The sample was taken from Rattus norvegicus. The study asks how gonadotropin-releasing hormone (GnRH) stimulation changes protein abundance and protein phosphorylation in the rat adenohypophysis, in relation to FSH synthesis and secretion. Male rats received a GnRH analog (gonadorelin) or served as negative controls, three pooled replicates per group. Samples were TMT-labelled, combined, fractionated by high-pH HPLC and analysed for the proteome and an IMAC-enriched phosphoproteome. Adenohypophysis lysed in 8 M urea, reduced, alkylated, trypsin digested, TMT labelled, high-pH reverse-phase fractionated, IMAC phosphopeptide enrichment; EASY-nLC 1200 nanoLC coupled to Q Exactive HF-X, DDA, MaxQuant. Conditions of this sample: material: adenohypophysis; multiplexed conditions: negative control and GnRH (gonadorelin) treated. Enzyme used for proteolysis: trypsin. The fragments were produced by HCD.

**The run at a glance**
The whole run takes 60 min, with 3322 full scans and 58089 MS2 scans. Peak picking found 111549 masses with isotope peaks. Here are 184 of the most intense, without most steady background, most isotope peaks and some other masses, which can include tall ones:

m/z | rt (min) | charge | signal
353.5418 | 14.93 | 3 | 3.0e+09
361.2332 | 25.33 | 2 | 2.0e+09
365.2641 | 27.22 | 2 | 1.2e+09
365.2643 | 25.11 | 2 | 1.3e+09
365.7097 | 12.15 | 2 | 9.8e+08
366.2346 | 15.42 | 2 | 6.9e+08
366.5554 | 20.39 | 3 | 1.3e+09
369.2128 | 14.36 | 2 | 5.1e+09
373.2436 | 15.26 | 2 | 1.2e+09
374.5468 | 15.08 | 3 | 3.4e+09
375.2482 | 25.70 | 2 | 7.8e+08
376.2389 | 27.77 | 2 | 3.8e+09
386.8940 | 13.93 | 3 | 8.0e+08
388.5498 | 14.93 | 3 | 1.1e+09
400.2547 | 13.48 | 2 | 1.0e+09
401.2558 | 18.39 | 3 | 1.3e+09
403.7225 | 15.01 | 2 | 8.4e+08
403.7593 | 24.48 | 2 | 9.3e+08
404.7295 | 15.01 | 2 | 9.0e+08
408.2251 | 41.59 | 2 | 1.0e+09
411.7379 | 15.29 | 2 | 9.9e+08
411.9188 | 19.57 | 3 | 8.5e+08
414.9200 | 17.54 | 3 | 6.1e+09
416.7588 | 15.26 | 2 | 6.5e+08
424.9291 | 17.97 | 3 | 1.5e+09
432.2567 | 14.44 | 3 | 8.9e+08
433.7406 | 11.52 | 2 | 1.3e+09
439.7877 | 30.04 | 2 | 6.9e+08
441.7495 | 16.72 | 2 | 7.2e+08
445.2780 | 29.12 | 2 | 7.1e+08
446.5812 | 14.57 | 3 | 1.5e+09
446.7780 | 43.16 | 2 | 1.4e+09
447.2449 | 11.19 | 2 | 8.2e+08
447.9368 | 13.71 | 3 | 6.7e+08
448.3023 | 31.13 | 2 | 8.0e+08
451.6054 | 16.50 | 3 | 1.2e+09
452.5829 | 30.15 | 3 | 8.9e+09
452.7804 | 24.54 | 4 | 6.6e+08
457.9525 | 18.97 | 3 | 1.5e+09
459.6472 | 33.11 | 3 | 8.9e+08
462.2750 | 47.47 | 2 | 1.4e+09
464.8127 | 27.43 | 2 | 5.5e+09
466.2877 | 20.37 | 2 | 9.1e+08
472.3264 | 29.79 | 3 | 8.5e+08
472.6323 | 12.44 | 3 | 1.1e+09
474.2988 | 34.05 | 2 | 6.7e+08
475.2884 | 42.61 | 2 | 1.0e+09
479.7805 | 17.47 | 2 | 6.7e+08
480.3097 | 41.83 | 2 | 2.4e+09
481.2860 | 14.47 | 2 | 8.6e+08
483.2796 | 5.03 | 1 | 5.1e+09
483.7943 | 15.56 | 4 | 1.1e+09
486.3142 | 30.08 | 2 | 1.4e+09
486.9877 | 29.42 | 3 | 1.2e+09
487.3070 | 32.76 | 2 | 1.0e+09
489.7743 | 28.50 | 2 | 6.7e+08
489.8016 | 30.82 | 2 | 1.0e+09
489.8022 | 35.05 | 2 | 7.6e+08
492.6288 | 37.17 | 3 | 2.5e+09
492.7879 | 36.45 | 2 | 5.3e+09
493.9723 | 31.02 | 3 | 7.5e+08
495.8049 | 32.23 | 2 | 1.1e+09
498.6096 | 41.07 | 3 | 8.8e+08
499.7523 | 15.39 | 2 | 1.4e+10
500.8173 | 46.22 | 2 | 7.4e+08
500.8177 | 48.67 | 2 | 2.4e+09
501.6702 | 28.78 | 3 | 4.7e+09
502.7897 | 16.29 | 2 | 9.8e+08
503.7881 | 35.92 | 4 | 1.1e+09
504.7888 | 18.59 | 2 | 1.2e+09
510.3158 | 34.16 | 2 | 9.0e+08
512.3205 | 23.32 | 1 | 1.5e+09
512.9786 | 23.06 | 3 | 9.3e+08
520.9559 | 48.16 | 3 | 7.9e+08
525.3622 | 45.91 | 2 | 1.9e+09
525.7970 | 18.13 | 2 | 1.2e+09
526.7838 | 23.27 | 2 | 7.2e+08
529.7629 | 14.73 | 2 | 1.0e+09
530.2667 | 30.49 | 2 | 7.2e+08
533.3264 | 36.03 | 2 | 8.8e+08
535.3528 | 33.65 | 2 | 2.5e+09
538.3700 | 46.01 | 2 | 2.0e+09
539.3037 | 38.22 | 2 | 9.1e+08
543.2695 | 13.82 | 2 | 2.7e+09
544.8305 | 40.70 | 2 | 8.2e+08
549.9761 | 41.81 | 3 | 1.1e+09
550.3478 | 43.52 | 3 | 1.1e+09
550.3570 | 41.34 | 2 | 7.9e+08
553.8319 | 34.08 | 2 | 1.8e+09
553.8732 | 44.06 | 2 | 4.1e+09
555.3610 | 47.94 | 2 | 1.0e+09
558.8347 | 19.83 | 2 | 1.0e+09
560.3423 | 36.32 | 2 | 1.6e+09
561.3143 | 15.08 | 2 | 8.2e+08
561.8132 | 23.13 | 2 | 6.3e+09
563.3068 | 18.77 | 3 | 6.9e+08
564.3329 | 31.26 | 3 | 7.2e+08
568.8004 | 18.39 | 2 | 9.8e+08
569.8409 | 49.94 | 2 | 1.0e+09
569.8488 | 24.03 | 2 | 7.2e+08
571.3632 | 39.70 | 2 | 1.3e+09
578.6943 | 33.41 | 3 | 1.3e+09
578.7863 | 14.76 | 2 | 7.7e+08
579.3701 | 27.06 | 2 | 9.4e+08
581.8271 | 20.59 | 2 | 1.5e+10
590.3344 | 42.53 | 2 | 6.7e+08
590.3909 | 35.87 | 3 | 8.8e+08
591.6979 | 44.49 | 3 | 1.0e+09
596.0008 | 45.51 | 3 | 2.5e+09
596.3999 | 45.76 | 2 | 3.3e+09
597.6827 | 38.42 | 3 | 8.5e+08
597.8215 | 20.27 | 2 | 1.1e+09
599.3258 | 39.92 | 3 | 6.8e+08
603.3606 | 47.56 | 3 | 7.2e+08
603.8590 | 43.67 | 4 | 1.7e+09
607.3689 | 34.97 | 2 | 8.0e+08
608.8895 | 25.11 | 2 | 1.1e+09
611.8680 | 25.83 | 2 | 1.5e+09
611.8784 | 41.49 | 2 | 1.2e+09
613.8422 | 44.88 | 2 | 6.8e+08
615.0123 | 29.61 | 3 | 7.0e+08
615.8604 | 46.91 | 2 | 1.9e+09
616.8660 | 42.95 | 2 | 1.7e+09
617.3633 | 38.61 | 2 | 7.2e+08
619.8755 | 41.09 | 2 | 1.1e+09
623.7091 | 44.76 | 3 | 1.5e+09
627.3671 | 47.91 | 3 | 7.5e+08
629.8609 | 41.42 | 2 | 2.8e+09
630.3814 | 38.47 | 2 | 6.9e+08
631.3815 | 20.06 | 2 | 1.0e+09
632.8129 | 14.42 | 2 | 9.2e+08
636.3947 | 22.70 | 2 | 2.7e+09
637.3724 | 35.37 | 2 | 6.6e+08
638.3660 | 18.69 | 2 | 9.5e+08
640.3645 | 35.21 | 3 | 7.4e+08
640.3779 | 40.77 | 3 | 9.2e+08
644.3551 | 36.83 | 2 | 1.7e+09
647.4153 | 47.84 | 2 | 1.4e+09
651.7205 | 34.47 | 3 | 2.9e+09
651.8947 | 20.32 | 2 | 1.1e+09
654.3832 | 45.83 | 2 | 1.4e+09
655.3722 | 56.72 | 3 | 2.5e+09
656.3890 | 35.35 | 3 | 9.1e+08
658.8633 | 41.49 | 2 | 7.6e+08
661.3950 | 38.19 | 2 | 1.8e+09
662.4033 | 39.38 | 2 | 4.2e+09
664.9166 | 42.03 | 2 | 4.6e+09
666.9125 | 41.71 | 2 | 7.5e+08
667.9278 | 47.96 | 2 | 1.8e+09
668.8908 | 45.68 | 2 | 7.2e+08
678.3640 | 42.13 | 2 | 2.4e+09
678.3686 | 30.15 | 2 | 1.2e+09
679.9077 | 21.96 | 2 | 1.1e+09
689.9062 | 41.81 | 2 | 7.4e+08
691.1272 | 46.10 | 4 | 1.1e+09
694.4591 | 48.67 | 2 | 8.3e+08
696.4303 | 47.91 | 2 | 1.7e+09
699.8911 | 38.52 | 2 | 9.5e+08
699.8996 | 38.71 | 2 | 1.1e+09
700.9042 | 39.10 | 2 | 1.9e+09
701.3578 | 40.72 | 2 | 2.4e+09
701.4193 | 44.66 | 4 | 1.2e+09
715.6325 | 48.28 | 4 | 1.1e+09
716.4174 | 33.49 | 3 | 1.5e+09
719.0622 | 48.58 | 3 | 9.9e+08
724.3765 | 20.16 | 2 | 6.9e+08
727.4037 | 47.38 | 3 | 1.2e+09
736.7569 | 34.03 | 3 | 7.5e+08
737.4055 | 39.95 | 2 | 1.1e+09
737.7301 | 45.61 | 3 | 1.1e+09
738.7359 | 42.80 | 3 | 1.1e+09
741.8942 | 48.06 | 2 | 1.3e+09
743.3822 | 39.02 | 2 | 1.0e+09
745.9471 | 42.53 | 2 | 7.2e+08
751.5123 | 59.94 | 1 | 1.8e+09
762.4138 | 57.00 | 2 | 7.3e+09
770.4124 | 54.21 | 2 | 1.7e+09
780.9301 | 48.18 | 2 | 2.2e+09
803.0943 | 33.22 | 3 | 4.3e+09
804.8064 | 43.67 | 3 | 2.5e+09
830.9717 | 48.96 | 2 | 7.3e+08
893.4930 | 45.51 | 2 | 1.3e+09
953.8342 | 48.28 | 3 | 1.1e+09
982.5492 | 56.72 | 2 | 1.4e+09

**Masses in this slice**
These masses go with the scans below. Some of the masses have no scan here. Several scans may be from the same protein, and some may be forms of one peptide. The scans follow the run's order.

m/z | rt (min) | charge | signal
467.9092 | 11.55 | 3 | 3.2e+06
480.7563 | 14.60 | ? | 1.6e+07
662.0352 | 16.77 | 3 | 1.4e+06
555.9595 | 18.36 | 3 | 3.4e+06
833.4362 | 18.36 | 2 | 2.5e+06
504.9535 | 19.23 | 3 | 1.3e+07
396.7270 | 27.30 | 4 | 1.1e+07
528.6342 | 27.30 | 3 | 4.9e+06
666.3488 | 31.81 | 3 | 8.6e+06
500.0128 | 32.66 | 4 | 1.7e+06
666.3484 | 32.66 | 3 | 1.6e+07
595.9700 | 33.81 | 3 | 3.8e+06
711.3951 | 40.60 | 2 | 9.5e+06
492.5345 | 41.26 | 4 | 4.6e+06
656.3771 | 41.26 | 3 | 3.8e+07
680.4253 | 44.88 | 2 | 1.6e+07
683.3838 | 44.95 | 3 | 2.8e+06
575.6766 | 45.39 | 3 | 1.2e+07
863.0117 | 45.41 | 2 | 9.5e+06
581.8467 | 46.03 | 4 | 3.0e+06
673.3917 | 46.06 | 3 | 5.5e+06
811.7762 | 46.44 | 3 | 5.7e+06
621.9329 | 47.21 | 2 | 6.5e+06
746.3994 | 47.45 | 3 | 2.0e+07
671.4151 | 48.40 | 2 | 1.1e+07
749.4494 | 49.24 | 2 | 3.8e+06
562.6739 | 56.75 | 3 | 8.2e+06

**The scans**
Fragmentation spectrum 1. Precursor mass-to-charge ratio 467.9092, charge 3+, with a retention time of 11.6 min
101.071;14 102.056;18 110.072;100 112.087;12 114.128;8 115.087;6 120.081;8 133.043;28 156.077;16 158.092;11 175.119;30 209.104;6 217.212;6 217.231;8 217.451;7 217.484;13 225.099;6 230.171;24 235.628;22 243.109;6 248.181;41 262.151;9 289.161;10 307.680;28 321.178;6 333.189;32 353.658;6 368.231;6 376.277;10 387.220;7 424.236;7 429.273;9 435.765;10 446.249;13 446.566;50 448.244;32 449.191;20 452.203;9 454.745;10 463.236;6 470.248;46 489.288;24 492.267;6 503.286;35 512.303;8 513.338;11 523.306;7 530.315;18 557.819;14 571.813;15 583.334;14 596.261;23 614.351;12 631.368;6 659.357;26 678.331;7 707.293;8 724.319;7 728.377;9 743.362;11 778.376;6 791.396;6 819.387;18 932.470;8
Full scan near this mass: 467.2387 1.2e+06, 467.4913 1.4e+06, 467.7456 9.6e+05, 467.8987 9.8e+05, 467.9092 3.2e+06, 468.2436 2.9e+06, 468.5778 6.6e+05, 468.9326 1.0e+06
ID: [+229.1629]-AAGTEC[+57.0215]LHASR (confident, 99%)
Protein: Acylglycerol kinase, mitochondrial (Agk, D3Z9L0)
Peak annotations:
175.119: y1
262.151: y2
333.189: y3
470.248: y4
235.628: y4++
583.334: y5
743.362: y6
530.315: b4
659.357: b5
819.387: b6
932.470: b7
158.092: y1-NH3
512.303: b4-H2O
791.396: a6
102.056: immonium E
110.072: immonium H
112.087: immonium R-NH3
133.043: immonium C(cam)
230.171: cleaved tag

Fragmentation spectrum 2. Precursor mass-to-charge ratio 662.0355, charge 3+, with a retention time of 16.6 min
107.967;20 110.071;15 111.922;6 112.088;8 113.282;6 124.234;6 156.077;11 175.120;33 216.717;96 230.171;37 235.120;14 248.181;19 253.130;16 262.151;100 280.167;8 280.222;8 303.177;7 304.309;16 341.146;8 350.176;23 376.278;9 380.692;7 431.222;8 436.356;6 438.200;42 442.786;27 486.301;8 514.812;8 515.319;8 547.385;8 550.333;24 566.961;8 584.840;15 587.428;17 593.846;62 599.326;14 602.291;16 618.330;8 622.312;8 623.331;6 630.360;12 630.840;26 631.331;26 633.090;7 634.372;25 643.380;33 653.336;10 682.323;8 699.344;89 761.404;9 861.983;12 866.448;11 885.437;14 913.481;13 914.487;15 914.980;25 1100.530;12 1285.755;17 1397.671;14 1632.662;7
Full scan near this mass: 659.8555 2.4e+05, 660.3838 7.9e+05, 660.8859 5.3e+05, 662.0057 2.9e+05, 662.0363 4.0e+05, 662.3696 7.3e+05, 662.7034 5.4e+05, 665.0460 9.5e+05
ID: [+229.1629]-K[+229.1629]PAESGASVPPQDSR (confident, 99%)
Protein: Epsin-2 (Epn2, Q9Z1Z3)
Peak annotations:
175.120: y1
262.151: y2
602.291: y5
699.344: y6
350.176: y6++
885.437: y8
1100.530: y11
1397.671: y14
587.428: b1
442.786: b4++
486.301: b5++
514.812: b6++
550.333: b7++
593.846: b8++
1285.755: b9
643.380: b9++
861.983: b13++
682.323: y6-NH3
584.840: b8-H2O++
634.372: b9-H2O++
341.146: int PQD
438.200: int PPQD
112.088: immonium R-NH3
230.171: cleaved tag

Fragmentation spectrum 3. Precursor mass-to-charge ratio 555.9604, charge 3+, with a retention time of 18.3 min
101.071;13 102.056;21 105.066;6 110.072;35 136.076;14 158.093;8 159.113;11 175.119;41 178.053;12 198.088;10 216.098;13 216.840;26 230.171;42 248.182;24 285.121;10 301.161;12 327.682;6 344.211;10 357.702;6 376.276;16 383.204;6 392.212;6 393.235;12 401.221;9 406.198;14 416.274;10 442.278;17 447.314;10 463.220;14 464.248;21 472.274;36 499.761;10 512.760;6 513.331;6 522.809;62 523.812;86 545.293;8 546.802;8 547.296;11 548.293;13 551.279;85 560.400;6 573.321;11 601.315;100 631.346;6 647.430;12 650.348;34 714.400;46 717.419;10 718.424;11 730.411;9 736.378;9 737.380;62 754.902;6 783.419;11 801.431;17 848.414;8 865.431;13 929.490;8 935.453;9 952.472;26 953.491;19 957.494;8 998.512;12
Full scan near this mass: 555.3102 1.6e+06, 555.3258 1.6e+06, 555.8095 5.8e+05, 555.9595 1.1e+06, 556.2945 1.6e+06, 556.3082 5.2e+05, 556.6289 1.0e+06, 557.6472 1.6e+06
ID: [+229.1629]-NQELSQSVSSTTR (confident, 99%)
Protein: RCG56136, isoform CRA_a (Tmf1, A6IBF4)
Peak annotations:
175.119: y1
464.248: y4
551.279: y5
650.348: y6
737.380: y7
865.431: y8
952.472: y9
344.211: b1
472.274: b2
601.315: b3
714.400: b4
801.431: b5
929.490: b6
158.093: y1-NH3
848.414: y8-NH3
783.419: b5-H2O
998.512: b7-H2O
573.321: a3
198.088: int SQ-H2O
216.098: int SQ
101.071: immonium Q
102.056: immonium E
230.171: cleaved tag

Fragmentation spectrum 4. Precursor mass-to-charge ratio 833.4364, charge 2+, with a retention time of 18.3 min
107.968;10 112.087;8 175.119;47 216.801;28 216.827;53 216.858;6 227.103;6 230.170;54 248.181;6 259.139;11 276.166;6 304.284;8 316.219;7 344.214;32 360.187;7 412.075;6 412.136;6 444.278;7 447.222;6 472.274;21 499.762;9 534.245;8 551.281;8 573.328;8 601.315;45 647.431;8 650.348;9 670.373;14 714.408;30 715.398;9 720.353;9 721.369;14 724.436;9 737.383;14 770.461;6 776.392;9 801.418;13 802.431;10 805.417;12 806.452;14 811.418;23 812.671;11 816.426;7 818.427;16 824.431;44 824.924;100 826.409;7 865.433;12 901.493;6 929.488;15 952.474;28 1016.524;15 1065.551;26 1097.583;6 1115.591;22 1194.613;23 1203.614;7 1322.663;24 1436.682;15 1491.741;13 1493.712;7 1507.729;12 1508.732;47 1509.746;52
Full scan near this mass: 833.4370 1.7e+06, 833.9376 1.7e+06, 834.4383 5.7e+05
The same neutral mass as scan 3, at another charge and at about the same time. The peaks in common include scan 3's b5, b6, y1, y5, y6, y7, y8 and y9.
ID: [+229.1629]-NQELSQSVSSTTR (confident, 99%)
Protein: RCG56136, isoform CRA_a (Tmf1, A6IBF4)
Peak annotations:
175.119: y1
276.166: y2
551.281: y5
650.348: y6
737.383: y7
865.433: y8
952.474: y9
1065.551: y10
1194.613: y11
1322.663: y12
344.214: b1
472.274: b2
601.315: b3
714.408: b4
801.418: b5
929.488: b6
1016.524: b7
1115.591: b8
1491.741: b12
259.139: y2-NH3
360.187: y3-NH3
447.222: y4-NH3
534.245: y5-NH3
720.353: y7-NH3
1097.583: b8-H2O
316.219: a1
444.278: a2
573.328: a3
901.493: a6
824.431: precursor-H2O++
824.924: precursor-NH3++
112.087: immonium R-NH3
230.170: cleaved tag

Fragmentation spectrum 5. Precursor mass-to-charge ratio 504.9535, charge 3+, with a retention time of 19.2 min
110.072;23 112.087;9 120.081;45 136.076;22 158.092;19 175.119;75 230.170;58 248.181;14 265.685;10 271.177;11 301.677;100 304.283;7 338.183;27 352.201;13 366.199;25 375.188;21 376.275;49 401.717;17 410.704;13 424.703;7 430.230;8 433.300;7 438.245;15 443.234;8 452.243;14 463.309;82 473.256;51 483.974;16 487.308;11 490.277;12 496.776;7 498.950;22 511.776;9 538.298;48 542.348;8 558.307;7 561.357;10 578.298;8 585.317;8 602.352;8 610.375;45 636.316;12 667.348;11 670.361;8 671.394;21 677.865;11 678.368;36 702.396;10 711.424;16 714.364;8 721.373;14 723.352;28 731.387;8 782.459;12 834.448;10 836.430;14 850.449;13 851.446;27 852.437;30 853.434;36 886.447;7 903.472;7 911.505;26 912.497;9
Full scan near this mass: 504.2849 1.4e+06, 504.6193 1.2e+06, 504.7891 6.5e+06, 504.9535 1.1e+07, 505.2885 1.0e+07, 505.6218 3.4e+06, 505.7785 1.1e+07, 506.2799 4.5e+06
ID: [+229.1629]-RTDEATFSK[+229.1629] (confident, 99%)
Protein: Acylglycerol kinase, mitochondrial (Agk, D3Z9L0)
Peak annotations:
376.275: y1
463.309: y2
610.375: y3
711.424: y4
782.459: y5
911.505: y6
602.352: b3
301.677: b3++
731.387: b4
366.199: b4++
401.717: b5++
903.472: b6
452.243: b6++
585.317: b3-NH3
714.364: b4-NH3
886.447: b6-NH3
443.234: b6-H2O++
498.950: precursor-H2O+++
112.087: immonium R-NH3
120.081: immonium F
230.170: cleaved tag

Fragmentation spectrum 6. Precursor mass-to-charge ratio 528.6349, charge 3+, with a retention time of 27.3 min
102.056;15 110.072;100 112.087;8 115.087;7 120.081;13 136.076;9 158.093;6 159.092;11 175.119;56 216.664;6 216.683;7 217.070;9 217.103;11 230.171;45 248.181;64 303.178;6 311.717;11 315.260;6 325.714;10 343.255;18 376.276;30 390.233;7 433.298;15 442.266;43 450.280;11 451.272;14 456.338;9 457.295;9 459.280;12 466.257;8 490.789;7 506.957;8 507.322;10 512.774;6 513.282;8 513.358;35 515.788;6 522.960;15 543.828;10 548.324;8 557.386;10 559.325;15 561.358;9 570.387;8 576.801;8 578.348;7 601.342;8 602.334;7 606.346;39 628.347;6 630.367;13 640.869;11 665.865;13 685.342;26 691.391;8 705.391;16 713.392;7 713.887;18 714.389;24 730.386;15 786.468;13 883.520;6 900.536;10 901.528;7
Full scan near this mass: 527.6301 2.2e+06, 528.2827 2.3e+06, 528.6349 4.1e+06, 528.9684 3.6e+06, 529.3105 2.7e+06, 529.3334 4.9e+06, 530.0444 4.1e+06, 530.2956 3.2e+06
ID: [+229.1629]-VTEALRPFHER (confident, 99%)
Protein: Dedicator of cyto-kinesis 1 (Dock1, A0ABK0LYE1)
Peak annotations:
175.119: y1
685.342: y5
513.282: y8++
559.325: b3
630.367: b4
450.280: b6++
640.869: b9++
705.391: b10++
158.093: y1-NH3
522.960: precursor-NH3+++
102.056: immonium E
110.072: immonium H
112.087: immonium R-NH3
120.081: immonium F
230.171: cleaved tag

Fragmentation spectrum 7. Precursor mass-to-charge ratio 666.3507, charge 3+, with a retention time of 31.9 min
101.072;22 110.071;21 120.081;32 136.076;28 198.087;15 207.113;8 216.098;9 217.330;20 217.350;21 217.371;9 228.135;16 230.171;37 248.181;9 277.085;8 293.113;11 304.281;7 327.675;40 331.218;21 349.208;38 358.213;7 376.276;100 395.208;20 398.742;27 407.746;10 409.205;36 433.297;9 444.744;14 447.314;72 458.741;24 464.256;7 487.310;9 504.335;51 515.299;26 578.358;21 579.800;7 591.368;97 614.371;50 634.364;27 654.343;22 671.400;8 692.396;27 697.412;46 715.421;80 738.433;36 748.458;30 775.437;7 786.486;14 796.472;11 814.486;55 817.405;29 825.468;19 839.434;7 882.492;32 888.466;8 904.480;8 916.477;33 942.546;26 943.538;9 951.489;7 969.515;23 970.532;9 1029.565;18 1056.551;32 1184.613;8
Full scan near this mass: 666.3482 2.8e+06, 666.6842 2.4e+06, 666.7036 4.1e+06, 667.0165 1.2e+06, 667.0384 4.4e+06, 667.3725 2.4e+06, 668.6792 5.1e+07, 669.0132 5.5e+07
ID: [+229.1629]-THADYVLEM[+15.9949]NMAK[+229.1629] (confident, 99%)
Protein: Thimet oligopeptidase (Thop1, P24155)
Peak annotations:
376.276: y1
447.314: y2
578.358: y3
692.396: y4
839.434: y5
331.218: b1
654.343: b4
327.675: b4++
817.405: b5
409.205: b5++
916.477: b6
458.741: b6++
1029.565: b7
579.800: b8++
775.437: y5-CH4SO
904.480: y6-CH4SO
110.071: immonium H
136.076: immonium Y
230.171: cleaved tag
Likely co-fragmented peptide: [+229.1629]-TPSVTVQSSGSFSQK[+229.1629] (3+), giving y2 504.335, y3 591.368, b4 614.371, b5 715.421, y4 738.433, b6 814.486, y5 825.468, y6 882.492, b7 942.546, y8 1056.551, y9 1184.613

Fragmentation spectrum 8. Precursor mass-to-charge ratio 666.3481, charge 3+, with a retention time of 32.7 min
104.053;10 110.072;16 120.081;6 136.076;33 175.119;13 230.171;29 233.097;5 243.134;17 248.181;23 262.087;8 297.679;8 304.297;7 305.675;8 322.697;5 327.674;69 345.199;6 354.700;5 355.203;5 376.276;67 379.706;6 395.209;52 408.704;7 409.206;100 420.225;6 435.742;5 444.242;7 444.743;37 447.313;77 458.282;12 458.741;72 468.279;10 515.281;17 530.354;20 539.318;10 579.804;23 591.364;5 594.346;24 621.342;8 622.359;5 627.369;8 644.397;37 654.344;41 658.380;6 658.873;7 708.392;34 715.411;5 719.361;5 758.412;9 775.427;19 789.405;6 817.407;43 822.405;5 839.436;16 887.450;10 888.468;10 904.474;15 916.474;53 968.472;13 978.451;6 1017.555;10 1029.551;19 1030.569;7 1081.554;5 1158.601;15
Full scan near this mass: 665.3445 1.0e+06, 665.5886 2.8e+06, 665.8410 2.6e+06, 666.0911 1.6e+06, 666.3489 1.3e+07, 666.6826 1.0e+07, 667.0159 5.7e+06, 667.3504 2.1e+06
Same precursor as scan 7. A modification may sit on another residue here, which would move the fragments between the two sites. Shared peaks include scan 7's b5++, b6, b6++, b7, b8++, y1, y2 and y5.
ID: [+229.1629]-THADYVLEMNM[+15.9949]AK[+229.1629] (confident, 99%)
Protein: Thimet oligopeptidase (Thop1, P24155)
Peak annotations:
376.276: y1
447.313: y2
594.346: y3
297.679: y3++
708.392: y4
354.700: y4++
839.436: y5
420.225: y5++
968.472: y6
1081.554: y7
468.279: b2
539.318: b3
654.344: b4
327.674: b4++
817.407: b5
409.206: b5++
916.474: b6
458.741: b6++
1029.551: b7
515.281: b7++
1158.601: b8
579.804: b8++
530.354: y3-CH4SO
644.397: y4-CH4SO
822.405: y5-NH3
904.474: y6-CH4SO
1017.555: y7-CH4SO
789.405: a5
243.134: int LE
262.087: int NM[+15.9949]
104.053: immonium M
110.072: immonium H
136.076: immonium Y
230.171: cleaved tag

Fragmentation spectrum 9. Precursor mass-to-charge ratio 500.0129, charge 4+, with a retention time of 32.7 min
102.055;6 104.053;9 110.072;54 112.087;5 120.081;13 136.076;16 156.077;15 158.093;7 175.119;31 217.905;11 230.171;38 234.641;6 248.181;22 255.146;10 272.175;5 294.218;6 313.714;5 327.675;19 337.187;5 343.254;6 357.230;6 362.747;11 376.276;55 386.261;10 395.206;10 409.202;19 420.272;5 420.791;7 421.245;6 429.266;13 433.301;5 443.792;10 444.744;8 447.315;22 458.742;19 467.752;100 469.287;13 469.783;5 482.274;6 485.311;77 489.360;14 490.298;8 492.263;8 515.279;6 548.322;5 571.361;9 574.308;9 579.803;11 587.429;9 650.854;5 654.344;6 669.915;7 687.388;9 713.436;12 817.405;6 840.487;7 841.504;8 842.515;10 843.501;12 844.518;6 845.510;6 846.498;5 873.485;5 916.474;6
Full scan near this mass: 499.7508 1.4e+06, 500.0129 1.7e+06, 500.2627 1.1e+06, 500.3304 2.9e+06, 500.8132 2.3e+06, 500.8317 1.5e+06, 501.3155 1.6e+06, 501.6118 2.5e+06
Same neutral mass as scan 8, at another charge and at about the same time. Shared peaks include scan 8's b5, b5++, b6, b6++, b7++, b8++, y1 and y2.
ID: [+229.1629]-THADYVLEMNM[+15.9949]AK[+229.1629] (possible, 55%); alternatively [+229.1629]-THADYVLEM[+15.9949]NMAK[+229.1629] (possible, 45%)
Protein: Thimet oligopeptidase (Thop1, P24155)
Peak annotations (first sequence):
376.276: y1
447.315: y2
234.641: b2++
654.344: b4
327.675: b4++
817.405: b5
409.202: b5++
916.474: b6
458.742: b6++
515.279: b7++
579.803: b8++
102.055: immonium E
104.053: immonium M
110.072: immonium H
136.076: immonium Y
230.171: cleaved tag

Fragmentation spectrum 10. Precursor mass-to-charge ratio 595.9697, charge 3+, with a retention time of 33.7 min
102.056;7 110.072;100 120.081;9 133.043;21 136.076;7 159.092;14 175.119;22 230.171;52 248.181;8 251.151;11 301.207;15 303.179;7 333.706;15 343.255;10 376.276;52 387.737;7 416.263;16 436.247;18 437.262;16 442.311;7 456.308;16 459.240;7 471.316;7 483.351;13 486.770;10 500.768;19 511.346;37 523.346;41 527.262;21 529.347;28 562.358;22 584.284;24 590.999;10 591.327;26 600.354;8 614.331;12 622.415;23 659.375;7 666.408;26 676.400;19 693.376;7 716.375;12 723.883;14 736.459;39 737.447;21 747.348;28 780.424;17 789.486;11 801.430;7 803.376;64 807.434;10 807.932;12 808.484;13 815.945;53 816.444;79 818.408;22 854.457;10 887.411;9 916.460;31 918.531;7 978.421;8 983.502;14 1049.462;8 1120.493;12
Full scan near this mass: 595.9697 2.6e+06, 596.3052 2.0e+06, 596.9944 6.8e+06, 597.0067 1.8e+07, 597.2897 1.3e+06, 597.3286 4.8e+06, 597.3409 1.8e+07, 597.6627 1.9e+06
ID: [+229.1629]-WSEDAC[+57.0215]AAHLIQR (confident, 99%)
Protein: Dedicator of cyto-kinesis 1 (Dock1, A0ABK0LYE1)
Peak annotations:
175.119: y1
303.179: y2
416.263: y3
529.347: y4
666.408: y5
333.706: y5++
737.447: y6
808.484: y7
747.348: b4
978.421: b6
1049.462: b7
1120.493: b8
102.056: immonium E
110.072: immonium H
133.043: immonium C(cam)
159.092: immonium W
230.171: cleaved tag

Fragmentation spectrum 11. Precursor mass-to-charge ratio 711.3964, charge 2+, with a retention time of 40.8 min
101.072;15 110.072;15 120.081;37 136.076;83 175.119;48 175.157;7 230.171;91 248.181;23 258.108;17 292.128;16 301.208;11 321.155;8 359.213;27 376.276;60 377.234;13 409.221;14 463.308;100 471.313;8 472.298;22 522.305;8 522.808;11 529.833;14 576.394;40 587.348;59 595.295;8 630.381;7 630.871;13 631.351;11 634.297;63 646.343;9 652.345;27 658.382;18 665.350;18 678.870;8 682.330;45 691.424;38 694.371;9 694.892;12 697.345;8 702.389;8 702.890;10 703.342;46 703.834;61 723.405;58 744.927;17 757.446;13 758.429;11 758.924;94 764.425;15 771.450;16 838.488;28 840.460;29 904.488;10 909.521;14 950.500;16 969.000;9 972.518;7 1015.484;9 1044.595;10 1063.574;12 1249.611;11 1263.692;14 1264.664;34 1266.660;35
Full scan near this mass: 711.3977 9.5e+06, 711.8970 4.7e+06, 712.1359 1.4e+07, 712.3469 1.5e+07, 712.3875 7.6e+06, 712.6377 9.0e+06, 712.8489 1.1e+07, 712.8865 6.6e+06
ID: [+229.1629]-ELWVC[+57.0215]EK[+229.1629] (possible, 45%); alternatively [+229.1629]-EIWVC[+57.0215]EK[+229.1629] (possible, 45%)
Protein: ATP-binding cassette sub-family F member 3 (Abcf3, Q66H39)
Peak annotations (first sequence):
376.276: y1
665.350: y3
764.425: y4
950.500: y5
1063.574: y6
359.213: b1
472.298: b2
658.382: b3
757.446: b4
630.381: a3
702.389: precursor-H2O++
702.890: precursor-NH3++
230.171: cleaved tag

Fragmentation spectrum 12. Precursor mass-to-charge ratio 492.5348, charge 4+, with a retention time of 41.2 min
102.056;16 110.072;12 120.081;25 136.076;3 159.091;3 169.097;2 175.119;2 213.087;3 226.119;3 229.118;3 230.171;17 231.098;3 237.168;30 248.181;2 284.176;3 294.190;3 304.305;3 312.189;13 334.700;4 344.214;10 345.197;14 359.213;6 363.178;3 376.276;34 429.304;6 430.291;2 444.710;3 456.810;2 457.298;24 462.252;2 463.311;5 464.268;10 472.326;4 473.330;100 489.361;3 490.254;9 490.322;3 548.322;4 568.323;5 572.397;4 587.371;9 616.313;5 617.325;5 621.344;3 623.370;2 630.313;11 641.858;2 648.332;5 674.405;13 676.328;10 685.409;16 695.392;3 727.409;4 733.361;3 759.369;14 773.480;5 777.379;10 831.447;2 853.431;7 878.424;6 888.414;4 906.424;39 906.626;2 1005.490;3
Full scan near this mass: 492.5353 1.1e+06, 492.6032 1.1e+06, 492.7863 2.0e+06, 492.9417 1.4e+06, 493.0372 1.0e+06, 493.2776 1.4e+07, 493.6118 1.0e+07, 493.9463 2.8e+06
ID: [+229.1629]-NILDFPQHVSPNK[+229.1629] (confident, 99%)
Protein: Thimet oligopeptidase (Thop1, P24155)
Peak annotations:
376.276: y1
490.322: y2
587.371: y3
294.190: y3++
674.405: y4
773.480: y5
568.323: y8++
641.858: y9++
344.214: b1
457.298: b2
685.409: b4
429.304: a2
363.178: int PQH
110.072: immonium H
120.081: immonium F
230.171: cleaved tag
Likely co-fragmented peptide: [+229.1629]-EMWTEVPK[+229.1629] (3+), giving y2 473.330, b2 490.254, y3 572.397, b3 676.328, b4 777.379, b5 906.424, b6 1005.490

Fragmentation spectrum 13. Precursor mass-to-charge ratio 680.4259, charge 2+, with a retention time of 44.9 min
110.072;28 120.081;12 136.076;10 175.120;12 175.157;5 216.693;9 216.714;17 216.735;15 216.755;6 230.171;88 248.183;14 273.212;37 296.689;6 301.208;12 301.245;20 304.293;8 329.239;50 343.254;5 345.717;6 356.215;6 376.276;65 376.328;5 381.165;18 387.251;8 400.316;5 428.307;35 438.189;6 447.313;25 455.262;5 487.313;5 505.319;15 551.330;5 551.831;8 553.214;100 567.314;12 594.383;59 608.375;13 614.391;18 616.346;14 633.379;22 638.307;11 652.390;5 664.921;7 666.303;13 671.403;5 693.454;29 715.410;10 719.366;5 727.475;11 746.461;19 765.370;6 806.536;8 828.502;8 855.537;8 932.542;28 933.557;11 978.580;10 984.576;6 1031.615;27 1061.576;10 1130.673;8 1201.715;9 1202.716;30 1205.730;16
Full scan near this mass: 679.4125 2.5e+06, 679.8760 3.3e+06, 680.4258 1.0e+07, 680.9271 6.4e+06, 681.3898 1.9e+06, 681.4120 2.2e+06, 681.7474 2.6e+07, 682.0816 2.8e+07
ID: [+229.1629]-VVWLQEK[+229.1629] (confident, 99%)
Protein: Thimet oligopeptidase (Thop1, P24155)
Peak annotations:
376.276: y1
505.319: y2
633.379: y3
746.461: y4
932.542: y5
1031.615: y6
329.239: b1
428.307: b2
614.391: b3
727.475: b4
855.537: b5
984.576: b6
487.313: y2-H2O
616.346: y3-NH3
301.245: a1
400.316: a2
230.171: cleaved tag

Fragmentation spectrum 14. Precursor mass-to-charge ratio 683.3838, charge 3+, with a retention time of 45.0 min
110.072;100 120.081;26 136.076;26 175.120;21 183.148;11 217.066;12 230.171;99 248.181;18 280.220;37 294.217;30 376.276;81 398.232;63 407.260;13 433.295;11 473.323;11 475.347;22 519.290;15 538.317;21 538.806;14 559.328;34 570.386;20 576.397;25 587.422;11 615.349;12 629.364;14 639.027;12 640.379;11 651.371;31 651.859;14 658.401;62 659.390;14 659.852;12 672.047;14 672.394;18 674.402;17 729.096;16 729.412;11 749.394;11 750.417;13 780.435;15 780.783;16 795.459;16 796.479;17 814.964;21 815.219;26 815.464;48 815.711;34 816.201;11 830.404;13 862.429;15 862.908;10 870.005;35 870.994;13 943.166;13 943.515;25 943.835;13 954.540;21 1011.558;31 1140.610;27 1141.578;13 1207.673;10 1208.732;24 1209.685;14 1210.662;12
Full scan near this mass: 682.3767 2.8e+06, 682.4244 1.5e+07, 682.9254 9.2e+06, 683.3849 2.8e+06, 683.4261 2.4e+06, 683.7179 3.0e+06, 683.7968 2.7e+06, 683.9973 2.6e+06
ID: [+229.1629]-ELSVHLEGPVEVLNQR (confident, 99%)
Protein: Desmocollin 2 (Dsc2, D3ZJR7)
Peak annotations:
175.120: y1
629.364: y5
954.540: y8
1011.558: y9
1140.610: y10
559.328: b3
658.401: b4
795.459: b5
398.232: b5++
519.290: b7++
640.379: b4-H2O
538.806: b8-H2O++
110.072: immonium H
230.171: cleaved tag

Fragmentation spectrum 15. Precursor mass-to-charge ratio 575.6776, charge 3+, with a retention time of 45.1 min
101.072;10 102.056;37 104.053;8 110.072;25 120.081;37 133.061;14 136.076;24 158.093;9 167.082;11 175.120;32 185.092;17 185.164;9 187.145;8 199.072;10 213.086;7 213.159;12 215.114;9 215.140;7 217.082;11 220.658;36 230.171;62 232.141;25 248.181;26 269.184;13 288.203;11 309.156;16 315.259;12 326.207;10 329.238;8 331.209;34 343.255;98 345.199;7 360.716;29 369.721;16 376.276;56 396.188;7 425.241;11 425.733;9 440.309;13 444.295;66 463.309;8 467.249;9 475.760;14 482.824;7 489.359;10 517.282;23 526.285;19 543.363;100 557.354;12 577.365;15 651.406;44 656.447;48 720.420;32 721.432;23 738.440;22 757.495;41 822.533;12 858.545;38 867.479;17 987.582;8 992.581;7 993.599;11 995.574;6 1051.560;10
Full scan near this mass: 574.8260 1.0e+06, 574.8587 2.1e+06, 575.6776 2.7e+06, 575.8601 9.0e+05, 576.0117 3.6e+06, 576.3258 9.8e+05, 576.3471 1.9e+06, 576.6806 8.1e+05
ID: [+229.1629]-IPPNSETTLVLVGR (confident, 99%)
Protein: Band 3 anion transport protein (Slc4a1, P23562)
Peak annotations:
175.120: y1
232.141: y2
331.209: y3
444.295: y4
543.363: y5
656.447: y6
757.495: y7
858.545: y8
987.582: y9
343.255: b1
440.309: b2
651.406: b4
738.440: b5
867.479: b6
158.093: y1-NH3
215.114: y2-NH3
720.420: b5-H2O
1051.560: b8-H2O
315.259: a1
185.164: int LV-CO
187.145: int TL-CO
199.072: int SE-H2O
213.159: int LV
215.140: int TL
217.082: int SE
309.156: int PPN
396.188: int PPNS
102.056: immonium E
230.171: cleaved tag

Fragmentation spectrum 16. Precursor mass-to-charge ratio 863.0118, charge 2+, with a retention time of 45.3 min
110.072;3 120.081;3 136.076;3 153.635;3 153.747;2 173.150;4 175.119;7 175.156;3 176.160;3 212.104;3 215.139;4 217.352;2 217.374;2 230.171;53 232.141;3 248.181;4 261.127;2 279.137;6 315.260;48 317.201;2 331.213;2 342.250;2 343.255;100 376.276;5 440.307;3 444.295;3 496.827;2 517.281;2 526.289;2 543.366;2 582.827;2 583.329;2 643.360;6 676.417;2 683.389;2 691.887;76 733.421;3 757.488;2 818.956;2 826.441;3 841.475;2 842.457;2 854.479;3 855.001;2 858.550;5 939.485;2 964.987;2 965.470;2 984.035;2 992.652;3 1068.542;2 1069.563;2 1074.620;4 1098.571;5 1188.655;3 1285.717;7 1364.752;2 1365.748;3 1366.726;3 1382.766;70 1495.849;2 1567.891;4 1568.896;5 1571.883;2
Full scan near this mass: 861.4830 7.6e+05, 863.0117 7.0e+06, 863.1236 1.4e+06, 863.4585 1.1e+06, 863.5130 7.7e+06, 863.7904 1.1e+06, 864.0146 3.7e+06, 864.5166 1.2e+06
Same neutral mass as scan 15, at another charge and at about the same time. The peaks in common include that scan's b2, y1, y2, y3, y4, y5, y7 and y8.
ID: [+229.1629]-IPPNSETTLVLVGR (confident, 99%)
Protein: Band 3 anion transport protein (Slc4a1, P23562)
Peak annotations:
175.119: y1
232.141: y2
331.213: y3
444.295: y4
543.366: y5
757.488: y7
858.550: y8
1074.620: y10
1188.655: y11
1285.717: y12
643.360: y12++
1382.766: y13
691.887: y13++
343.255: b1
440.307: b2
1069.563: b8
1364.752: y13-H2O
1365.748: y13-NH3
315.260: a1
212.104: int PN
215.139: int TL
230.171: cleaved tag

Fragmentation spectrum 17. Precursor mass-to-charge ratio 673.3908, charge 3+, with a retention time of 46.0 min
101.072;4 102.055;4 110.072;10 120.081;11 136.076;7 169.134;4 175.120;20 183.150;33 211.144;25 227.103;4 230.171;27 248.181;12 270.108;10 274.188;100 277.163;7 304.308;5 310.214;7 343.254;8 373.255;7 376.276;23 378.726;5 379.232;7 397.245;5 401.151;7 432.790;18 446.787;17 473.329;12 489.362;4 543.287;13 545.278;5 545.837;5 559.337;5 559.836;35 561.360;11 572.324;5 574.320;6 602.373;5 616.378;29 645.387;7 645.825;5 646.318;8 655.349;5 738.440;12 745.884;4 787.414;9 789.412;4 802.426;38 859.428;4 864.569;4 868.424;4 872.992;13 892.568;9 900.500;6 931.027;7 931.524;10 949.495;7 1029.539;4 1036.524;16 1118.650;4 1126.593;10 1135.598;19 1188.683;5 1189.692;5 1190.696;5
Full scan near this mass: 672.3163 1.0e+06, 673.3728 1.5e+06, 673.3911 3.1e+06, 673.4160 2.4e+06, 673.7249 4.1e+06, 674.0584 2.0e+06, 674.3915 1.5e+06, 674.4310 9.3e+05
ID: [+229.1629]-K[+229.1629]TGFPEIIMPGDVR (confident, 99%)
Protein: Dedicator of cyto-kinesis 1 (Dock1, A0ABK0LYE1)
Peak annotations:
175.120: y1
274.188: y2
543.287: y5
787.414: y7
900.500: y8
1029.539: y9
1126.593: y10
373.255: b3++
892.568: b4
446.787: b4++
559.836: b6++
616.378: b7++
738.440: b9++
872.992: b12++
864.569: a4
227.103: int PE
270.108: int PGD
401.151: int MPGD
102.055: immonium E
120.081: immonium F
230.171: cleaved tag

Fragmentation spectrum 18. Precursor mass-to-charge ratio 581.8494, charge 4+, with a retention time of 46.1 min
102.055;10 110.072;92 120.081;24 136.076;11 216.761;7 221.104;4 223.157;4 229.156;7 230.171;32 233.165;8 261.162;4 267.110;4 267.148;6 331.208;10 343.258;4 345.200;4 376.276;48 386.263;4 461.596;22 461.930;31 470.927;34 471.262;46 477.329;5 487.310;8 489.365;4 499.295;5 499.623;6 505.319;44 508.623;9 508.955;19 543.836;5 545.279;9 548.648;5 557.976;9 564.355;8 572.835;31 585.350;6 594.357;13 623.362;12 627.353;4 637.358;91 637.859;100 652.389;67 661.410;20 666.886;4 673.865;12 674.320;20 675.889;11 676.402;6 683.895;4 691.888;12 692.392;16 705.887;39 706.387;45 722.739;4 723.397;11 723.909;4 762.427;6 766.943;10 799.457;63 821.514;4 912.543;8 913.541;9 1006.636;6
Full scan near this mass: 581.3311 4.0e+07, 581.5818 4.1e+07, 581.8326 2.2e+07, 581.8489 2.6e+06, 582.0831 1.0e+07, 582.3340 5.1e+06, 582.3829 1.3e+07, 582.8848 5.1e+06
ID: [+229.1629]-K[+229.1629]LEDAATYLSLPSTK[+229.1629] (probable, 90%)
Protein: Dedicator of cyto-kinesis 1 (Dock1, A0ABK0LYE1)
Peak annotations:
376.276: y1
477.329: y2
564.355: y3
661.410: y4
331.208: y4++
543.836: b6++
594.357: b7++
675.889: b8++
585.350: b7-H2O++
666.886: b8-H2O++
766.943: b10-H2O++
102.055: immonium E
136.076: immonium Y
230.171: cleaved tag

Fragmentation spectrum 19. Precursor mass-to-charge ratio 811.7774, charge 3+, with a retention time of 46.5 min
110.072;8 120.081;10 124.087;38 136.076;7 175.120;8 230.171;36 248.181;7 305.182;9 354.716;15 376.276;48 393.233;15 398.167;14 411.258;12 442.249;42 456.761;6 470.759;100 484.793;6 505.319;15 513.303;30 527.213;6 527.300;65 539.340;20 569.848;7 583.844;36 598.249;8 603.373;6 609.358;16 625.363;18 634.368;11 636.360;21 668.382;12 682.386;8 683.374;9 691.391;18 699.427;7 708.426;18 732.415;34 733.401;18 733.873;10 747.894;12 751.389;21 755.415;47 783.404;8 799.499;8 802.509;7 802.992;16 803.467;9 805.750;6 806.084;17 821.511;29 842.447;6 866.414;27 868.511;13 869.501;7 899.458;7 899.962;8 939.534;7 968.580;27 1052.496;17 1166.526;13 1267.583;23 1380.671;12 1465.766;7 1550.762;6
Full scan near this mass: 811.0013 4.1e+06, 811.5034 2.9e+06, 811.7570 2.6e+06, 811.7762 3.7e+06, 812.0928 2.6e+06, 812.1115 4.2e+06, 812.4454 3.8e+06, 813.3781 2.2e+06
ID: [+229.1629]-LEHVIFPGAGDEAISEYK[+229.1629] (confident, 99%)
Protein: Dedicator of cyto-kinesis 1 (Dock1, A0ABK0LYE1)
Peak annotations:
376.276: y1
539.340: y2
668.382: y3
755.415: y4
939.534: y6
609.358: b3
305.182: b3++
708.426: b4
354.716: b4++
821.511: b5
411.258: b5++
968.580: b6
484.793: b6++
683.374: b11++
747.894: b12++
398.167: int PGAGD
527.213: int PGAGDE
110.072: immonium H
120.081: immonium F
136.076: immonium Y
230.171: cleaved tag

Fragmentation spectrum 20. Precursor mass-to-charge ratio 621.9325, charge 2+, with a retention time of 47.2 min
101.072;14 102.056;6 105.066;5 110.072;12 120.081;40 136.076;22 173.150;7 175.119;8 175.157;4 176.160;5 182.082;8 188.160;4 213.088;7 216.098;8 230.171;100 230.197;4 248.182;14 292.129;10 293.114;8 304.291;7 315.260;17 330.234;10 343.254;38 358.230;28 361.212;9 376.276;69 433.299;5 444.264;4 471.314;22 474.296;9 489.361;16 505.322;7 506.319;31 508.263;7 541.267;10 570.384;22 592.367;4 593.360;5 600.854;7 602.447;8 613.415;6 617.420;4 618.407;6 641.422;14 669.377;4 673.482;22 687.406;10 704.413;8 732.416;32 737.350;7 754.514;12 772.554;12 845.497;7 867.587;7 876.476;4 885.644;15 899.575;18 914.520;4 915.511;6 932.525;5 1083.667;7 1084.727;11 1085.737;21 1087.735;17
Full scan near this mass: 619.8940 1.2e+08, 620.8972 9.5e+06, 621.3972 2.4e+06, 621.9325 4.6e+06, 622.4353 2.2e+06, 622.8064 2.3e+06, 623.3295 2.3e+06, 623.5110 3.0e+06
ID: [+229.1629]-QLVALLK[+229.1629] (confident, 99%)
Protein: Epsin-2 (Epn2, Q9Z1Z3)
Peak annotations:
376.276: y1
489.361: y2
602.447: y3
673.482: y4
772.554: y5
885.644: y6
358.230: b1
471.314: b2
570.384: b3
641.422: b4
754.514: b5
867.587: b6
330.234: a1
613.415: precursor-NH3++
101.072: immonium Q
230.171: cleaved tag

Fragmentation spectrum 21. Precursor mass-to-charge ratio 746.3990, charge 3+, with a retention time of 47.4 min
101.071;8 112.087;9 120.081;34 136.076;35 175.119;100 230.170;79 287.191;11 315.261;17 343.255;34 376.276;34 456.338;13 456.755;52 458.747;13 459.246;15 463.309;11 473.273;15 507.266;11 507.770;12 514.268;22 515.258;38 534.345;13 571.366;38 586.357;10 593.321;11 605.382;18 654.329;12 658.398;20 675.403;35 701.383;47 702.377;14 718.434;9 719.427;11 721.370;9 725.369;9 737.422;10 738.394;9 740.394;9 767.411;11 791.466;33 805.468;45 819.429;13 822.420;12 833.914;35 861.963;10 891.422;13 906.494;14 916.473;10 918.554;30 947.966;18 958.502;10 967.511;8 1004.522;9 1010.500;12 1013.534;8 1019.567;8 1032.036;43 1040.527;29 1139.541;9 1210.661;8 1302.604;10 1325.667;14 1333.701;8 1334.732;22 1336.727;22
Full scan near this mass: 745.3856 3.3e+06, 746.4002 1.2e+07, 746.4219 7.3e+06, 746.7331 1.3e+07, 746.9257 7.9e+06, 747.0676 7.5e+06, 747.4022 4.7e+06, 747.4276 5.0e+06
ID: [+229.1629]-LLDSFIYEDQIRPQDR (confident, 99%)
Protein: Band 3 anion transport protein (Slc4a1, P23562)
Peak annotations:
175.119: y1
515.258: y4
456.755: y7++
514.268: y8++
833.914: y13++
891.422: y14++
947.966: y15++
343.255: b1
456.338: b2
571.366: b3
658.398: b4
805.468: b5
918.554: b6
1210.661: b8
861.963: b12++
1032.036: b15++
654.329: y5-NH3
767.411: y6-NH3
1010.500: y8-NH3
1139.541: y9-NH3
1302.604: y10-NH3
315.261: a1
740.394: precursor-H2O+++
101.071: immonium Q
112.087: immonium R-NH3
120.081: immonium F
136.076: immonium Y
230.170: cleaved tag

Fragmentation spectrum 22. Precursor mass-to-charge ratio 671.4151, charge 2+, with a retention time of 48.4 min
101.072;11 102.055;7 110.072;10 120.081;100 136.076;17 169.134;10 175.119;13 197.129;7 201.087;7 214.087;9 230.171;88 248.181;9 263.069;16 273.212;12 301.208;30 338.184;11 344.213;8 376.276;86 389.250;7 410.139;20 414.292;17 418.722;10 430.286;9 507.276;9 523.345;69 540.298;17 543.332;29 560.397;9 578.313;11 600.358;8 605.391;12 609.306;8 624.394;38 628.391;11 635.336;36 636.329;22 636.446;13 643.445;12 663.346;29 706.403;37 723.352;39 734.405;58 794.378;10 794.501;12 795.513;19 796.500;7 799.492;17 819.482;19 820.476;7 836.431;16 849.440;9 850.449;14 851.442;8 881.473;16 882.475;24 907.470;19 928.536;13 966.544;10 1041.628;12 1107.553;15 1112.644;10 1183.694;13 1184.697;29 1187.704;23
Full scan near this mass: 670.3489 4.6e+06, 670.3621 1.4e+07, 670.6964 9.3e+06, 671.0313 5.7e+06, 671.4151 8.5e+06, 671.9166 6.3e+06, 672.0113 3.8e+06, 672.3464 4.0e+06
ID: [+229.1629]-ALEYIFK[+229.1629] (possible, 55%); alternatively [+229.1629]-ALEYLFK[+229.1629] (possible, 45%)
Protein: Dedicator of cyto-kinesis 1 (Dock1, A0ABK0LYE1)
Peak annotations (first sequence):
376.276: y1
523.345: y2
799.492: y4
928.536: y5
1041.628: y6
301.208: b1
414.292: b2
543.332: b3
706.403: b4
819.482: b5
966.544: b6
273.212: a1
102.055: immonium E
120.081: immonium F
136.076: immonium Y
230.171: cleaved tag
Likely co-fragmented peptide: [+229.1629]-SYENLAAEIMPVEYR (3+), giving y1 175.119, y2 338.184, b3 609.306, y5 663.346, b4 723.352, b5 836.431, b6 907.470, b8 1107.553

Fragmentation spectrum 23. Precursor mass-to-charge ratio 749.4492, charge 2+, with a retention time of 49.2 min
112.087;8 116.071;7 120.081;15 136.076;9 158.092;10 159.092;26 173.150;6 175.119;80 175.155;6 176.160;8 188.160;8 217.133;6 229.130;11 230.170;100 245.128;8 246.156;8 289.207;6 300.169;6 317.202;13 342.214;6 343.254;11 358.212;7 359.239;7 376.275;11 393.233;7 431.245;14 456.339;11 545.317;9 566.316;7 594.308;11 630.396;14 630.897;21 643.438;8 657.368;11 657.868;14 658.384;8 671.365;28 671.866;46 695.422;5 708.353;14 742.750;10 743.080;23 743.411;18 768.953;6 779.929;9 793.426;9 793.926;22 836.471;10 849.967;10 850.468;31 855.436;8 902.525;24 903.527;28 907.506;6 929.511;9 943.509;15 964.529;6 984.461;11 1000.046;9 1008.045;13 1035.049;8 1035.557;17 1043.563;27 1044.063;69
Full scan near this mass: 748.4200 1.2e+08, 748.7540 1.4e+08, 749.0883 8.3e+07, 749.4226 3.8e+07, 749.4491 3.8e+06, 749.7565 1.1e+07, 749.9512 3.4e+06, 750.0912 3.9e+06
ID: [+229.1629]-YWYLGPLK[+229.1629] (probable, 90%)
Protein: Acylglycerol kinase, mitochondrial (Agk, D3Z9L0)
Peak annotations:
376.275: y1
643.438: y4
393.233: b1
136.076: immonium Y
159.092: immonium W
230.170: cleaved tag

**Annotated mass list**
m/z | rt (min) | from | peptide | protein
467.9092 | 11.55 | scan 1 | [+229.1629]-AAGTEC[+57.0215]LHASR | Agk
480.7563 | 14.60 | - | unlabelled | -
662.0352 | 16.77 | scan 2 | [+229.1629]-K[+229.1629]PAESGASVPPQDSR | Epn2
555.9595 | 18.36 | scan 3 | [+229.1629]-NQELSQSVSSTTR | Tmf1
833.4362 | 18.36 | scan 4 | [+229.1629]-NQELSQSVSSTTR | Tmf1
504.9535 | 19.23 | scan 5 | [+229.1629]-RTDEATFSK[+229.1629] | Agk
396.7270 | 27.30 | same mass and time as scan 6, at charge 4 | [+229.1629]-VTEALRPFHER | Dock1
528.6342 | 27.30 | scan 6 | [+229.1629]-VTEALRPFHER | Dock1
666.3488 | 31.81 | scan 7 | [+229.1629]-THADYVLEM[+15.9949]NMAK[+229.1629] | Thop1
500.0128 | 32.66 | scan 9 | [+229.1629]-THADYVLEMNM[+15.9949]AK[+229.1629] (site uncertain) | Thop1
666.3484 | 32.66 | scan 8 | [+229.1629]-THADYVLEMNM[+15.9949]AK[+229.1629] | Thop1
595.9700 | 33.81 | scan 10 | [+229.1629]-WSEDAC[+57.0215]AAHLIQR | Dock1
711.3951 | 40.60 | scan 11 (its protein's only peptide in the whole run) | [+229.1629]-ELWVC[+57.0215]EK[+229.1629] (I or L uncertain) | Abcf3 (rests on one peptide)
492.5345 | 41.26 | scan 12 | [+229.1629]-NILDFPQHVSPNK[+229.1629] | Thop1
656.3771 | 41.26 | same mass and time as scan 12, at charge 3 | [+229.1629]-NILDFPQHVSPNK[+229.1629] | Thop1
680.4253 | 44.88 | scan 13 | [+229.1629]-VVWLQEK[+229.1629] | Thop1
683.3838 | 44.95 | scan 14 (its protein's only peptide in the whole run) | [+229.1629]-ELSVHLEGPVEVLNQR | Dsc2 (rests on one peptide)
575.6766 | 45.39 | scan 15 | [+229.1629]-IPPNSETTLVLVGR | Slc4a1
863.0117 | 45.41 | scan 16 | [+229.1629]-IPPNSETTLVLVGR | Slc4a1
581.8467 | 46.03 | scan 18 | [+229.1629]-K[+229.1629]LEDAATYLSLPSTK[+229.1629] | Dock1
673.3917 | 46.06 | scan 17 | [+229.1629]-K[+229.1629]TGFPEIIMPGDVR | Dock1
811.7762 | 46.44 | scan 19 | [+229.1629]-LEHVIFPGAGDEAISEYK[+229.1629] | Dock1
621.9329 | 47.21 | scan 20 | [+229.1629]-QLVALLK[+229.1629] | Epn2
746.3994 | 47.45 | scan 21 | [+229.1629]-LLDSFIYEDQIRPQDR | Slc4a1
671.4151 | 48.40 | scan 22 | [+229.1629]-ALEYIFK[+229.1629] (I or L uncertain) | Dock1
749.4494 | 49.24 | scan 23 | [+229.1629]-YWYLGPLK[+229.1629] | Agk
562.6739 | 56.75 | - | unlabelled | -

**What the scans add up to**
- Scans 1, 5 and 23: 3 peptides of Acylglycerol kinase, mitochondrial (Agk, D3Z9L0). These scans cover residues 207-215, 293-300 and 428-438 of its 490 residues.
- Scans 2 and 20: 2 peptides of Epsin-2 (Epn2, Q9Z1Z3). These scans cover residues 129-135 and 414-428 of its 583 residues.
- Scans 6, 10, 17, 18, 19 and 22: 6 peptides of Dedicator of cyto-kinesis 1 (Dock1, A0ABK0LYE1). These scans cover residues 433-446, 483-500, 581-595, 762-768, 1270-1282 and 1607-1617 of its 1885 residues.
- Scans 7, 8, 9, 12 and 13: 3 peptides of Thimet oligopeptidase (Thop1, P24155). These scans cover residues 80-92, 122-128 and 274-286 of its 687 residues.
- Scans 15, 16 and 21: 2 peptides of Band 3 anion transport protein (Slc4a1, P23562). These scans cover residues 149-164 and 233-246 of its 927 residues.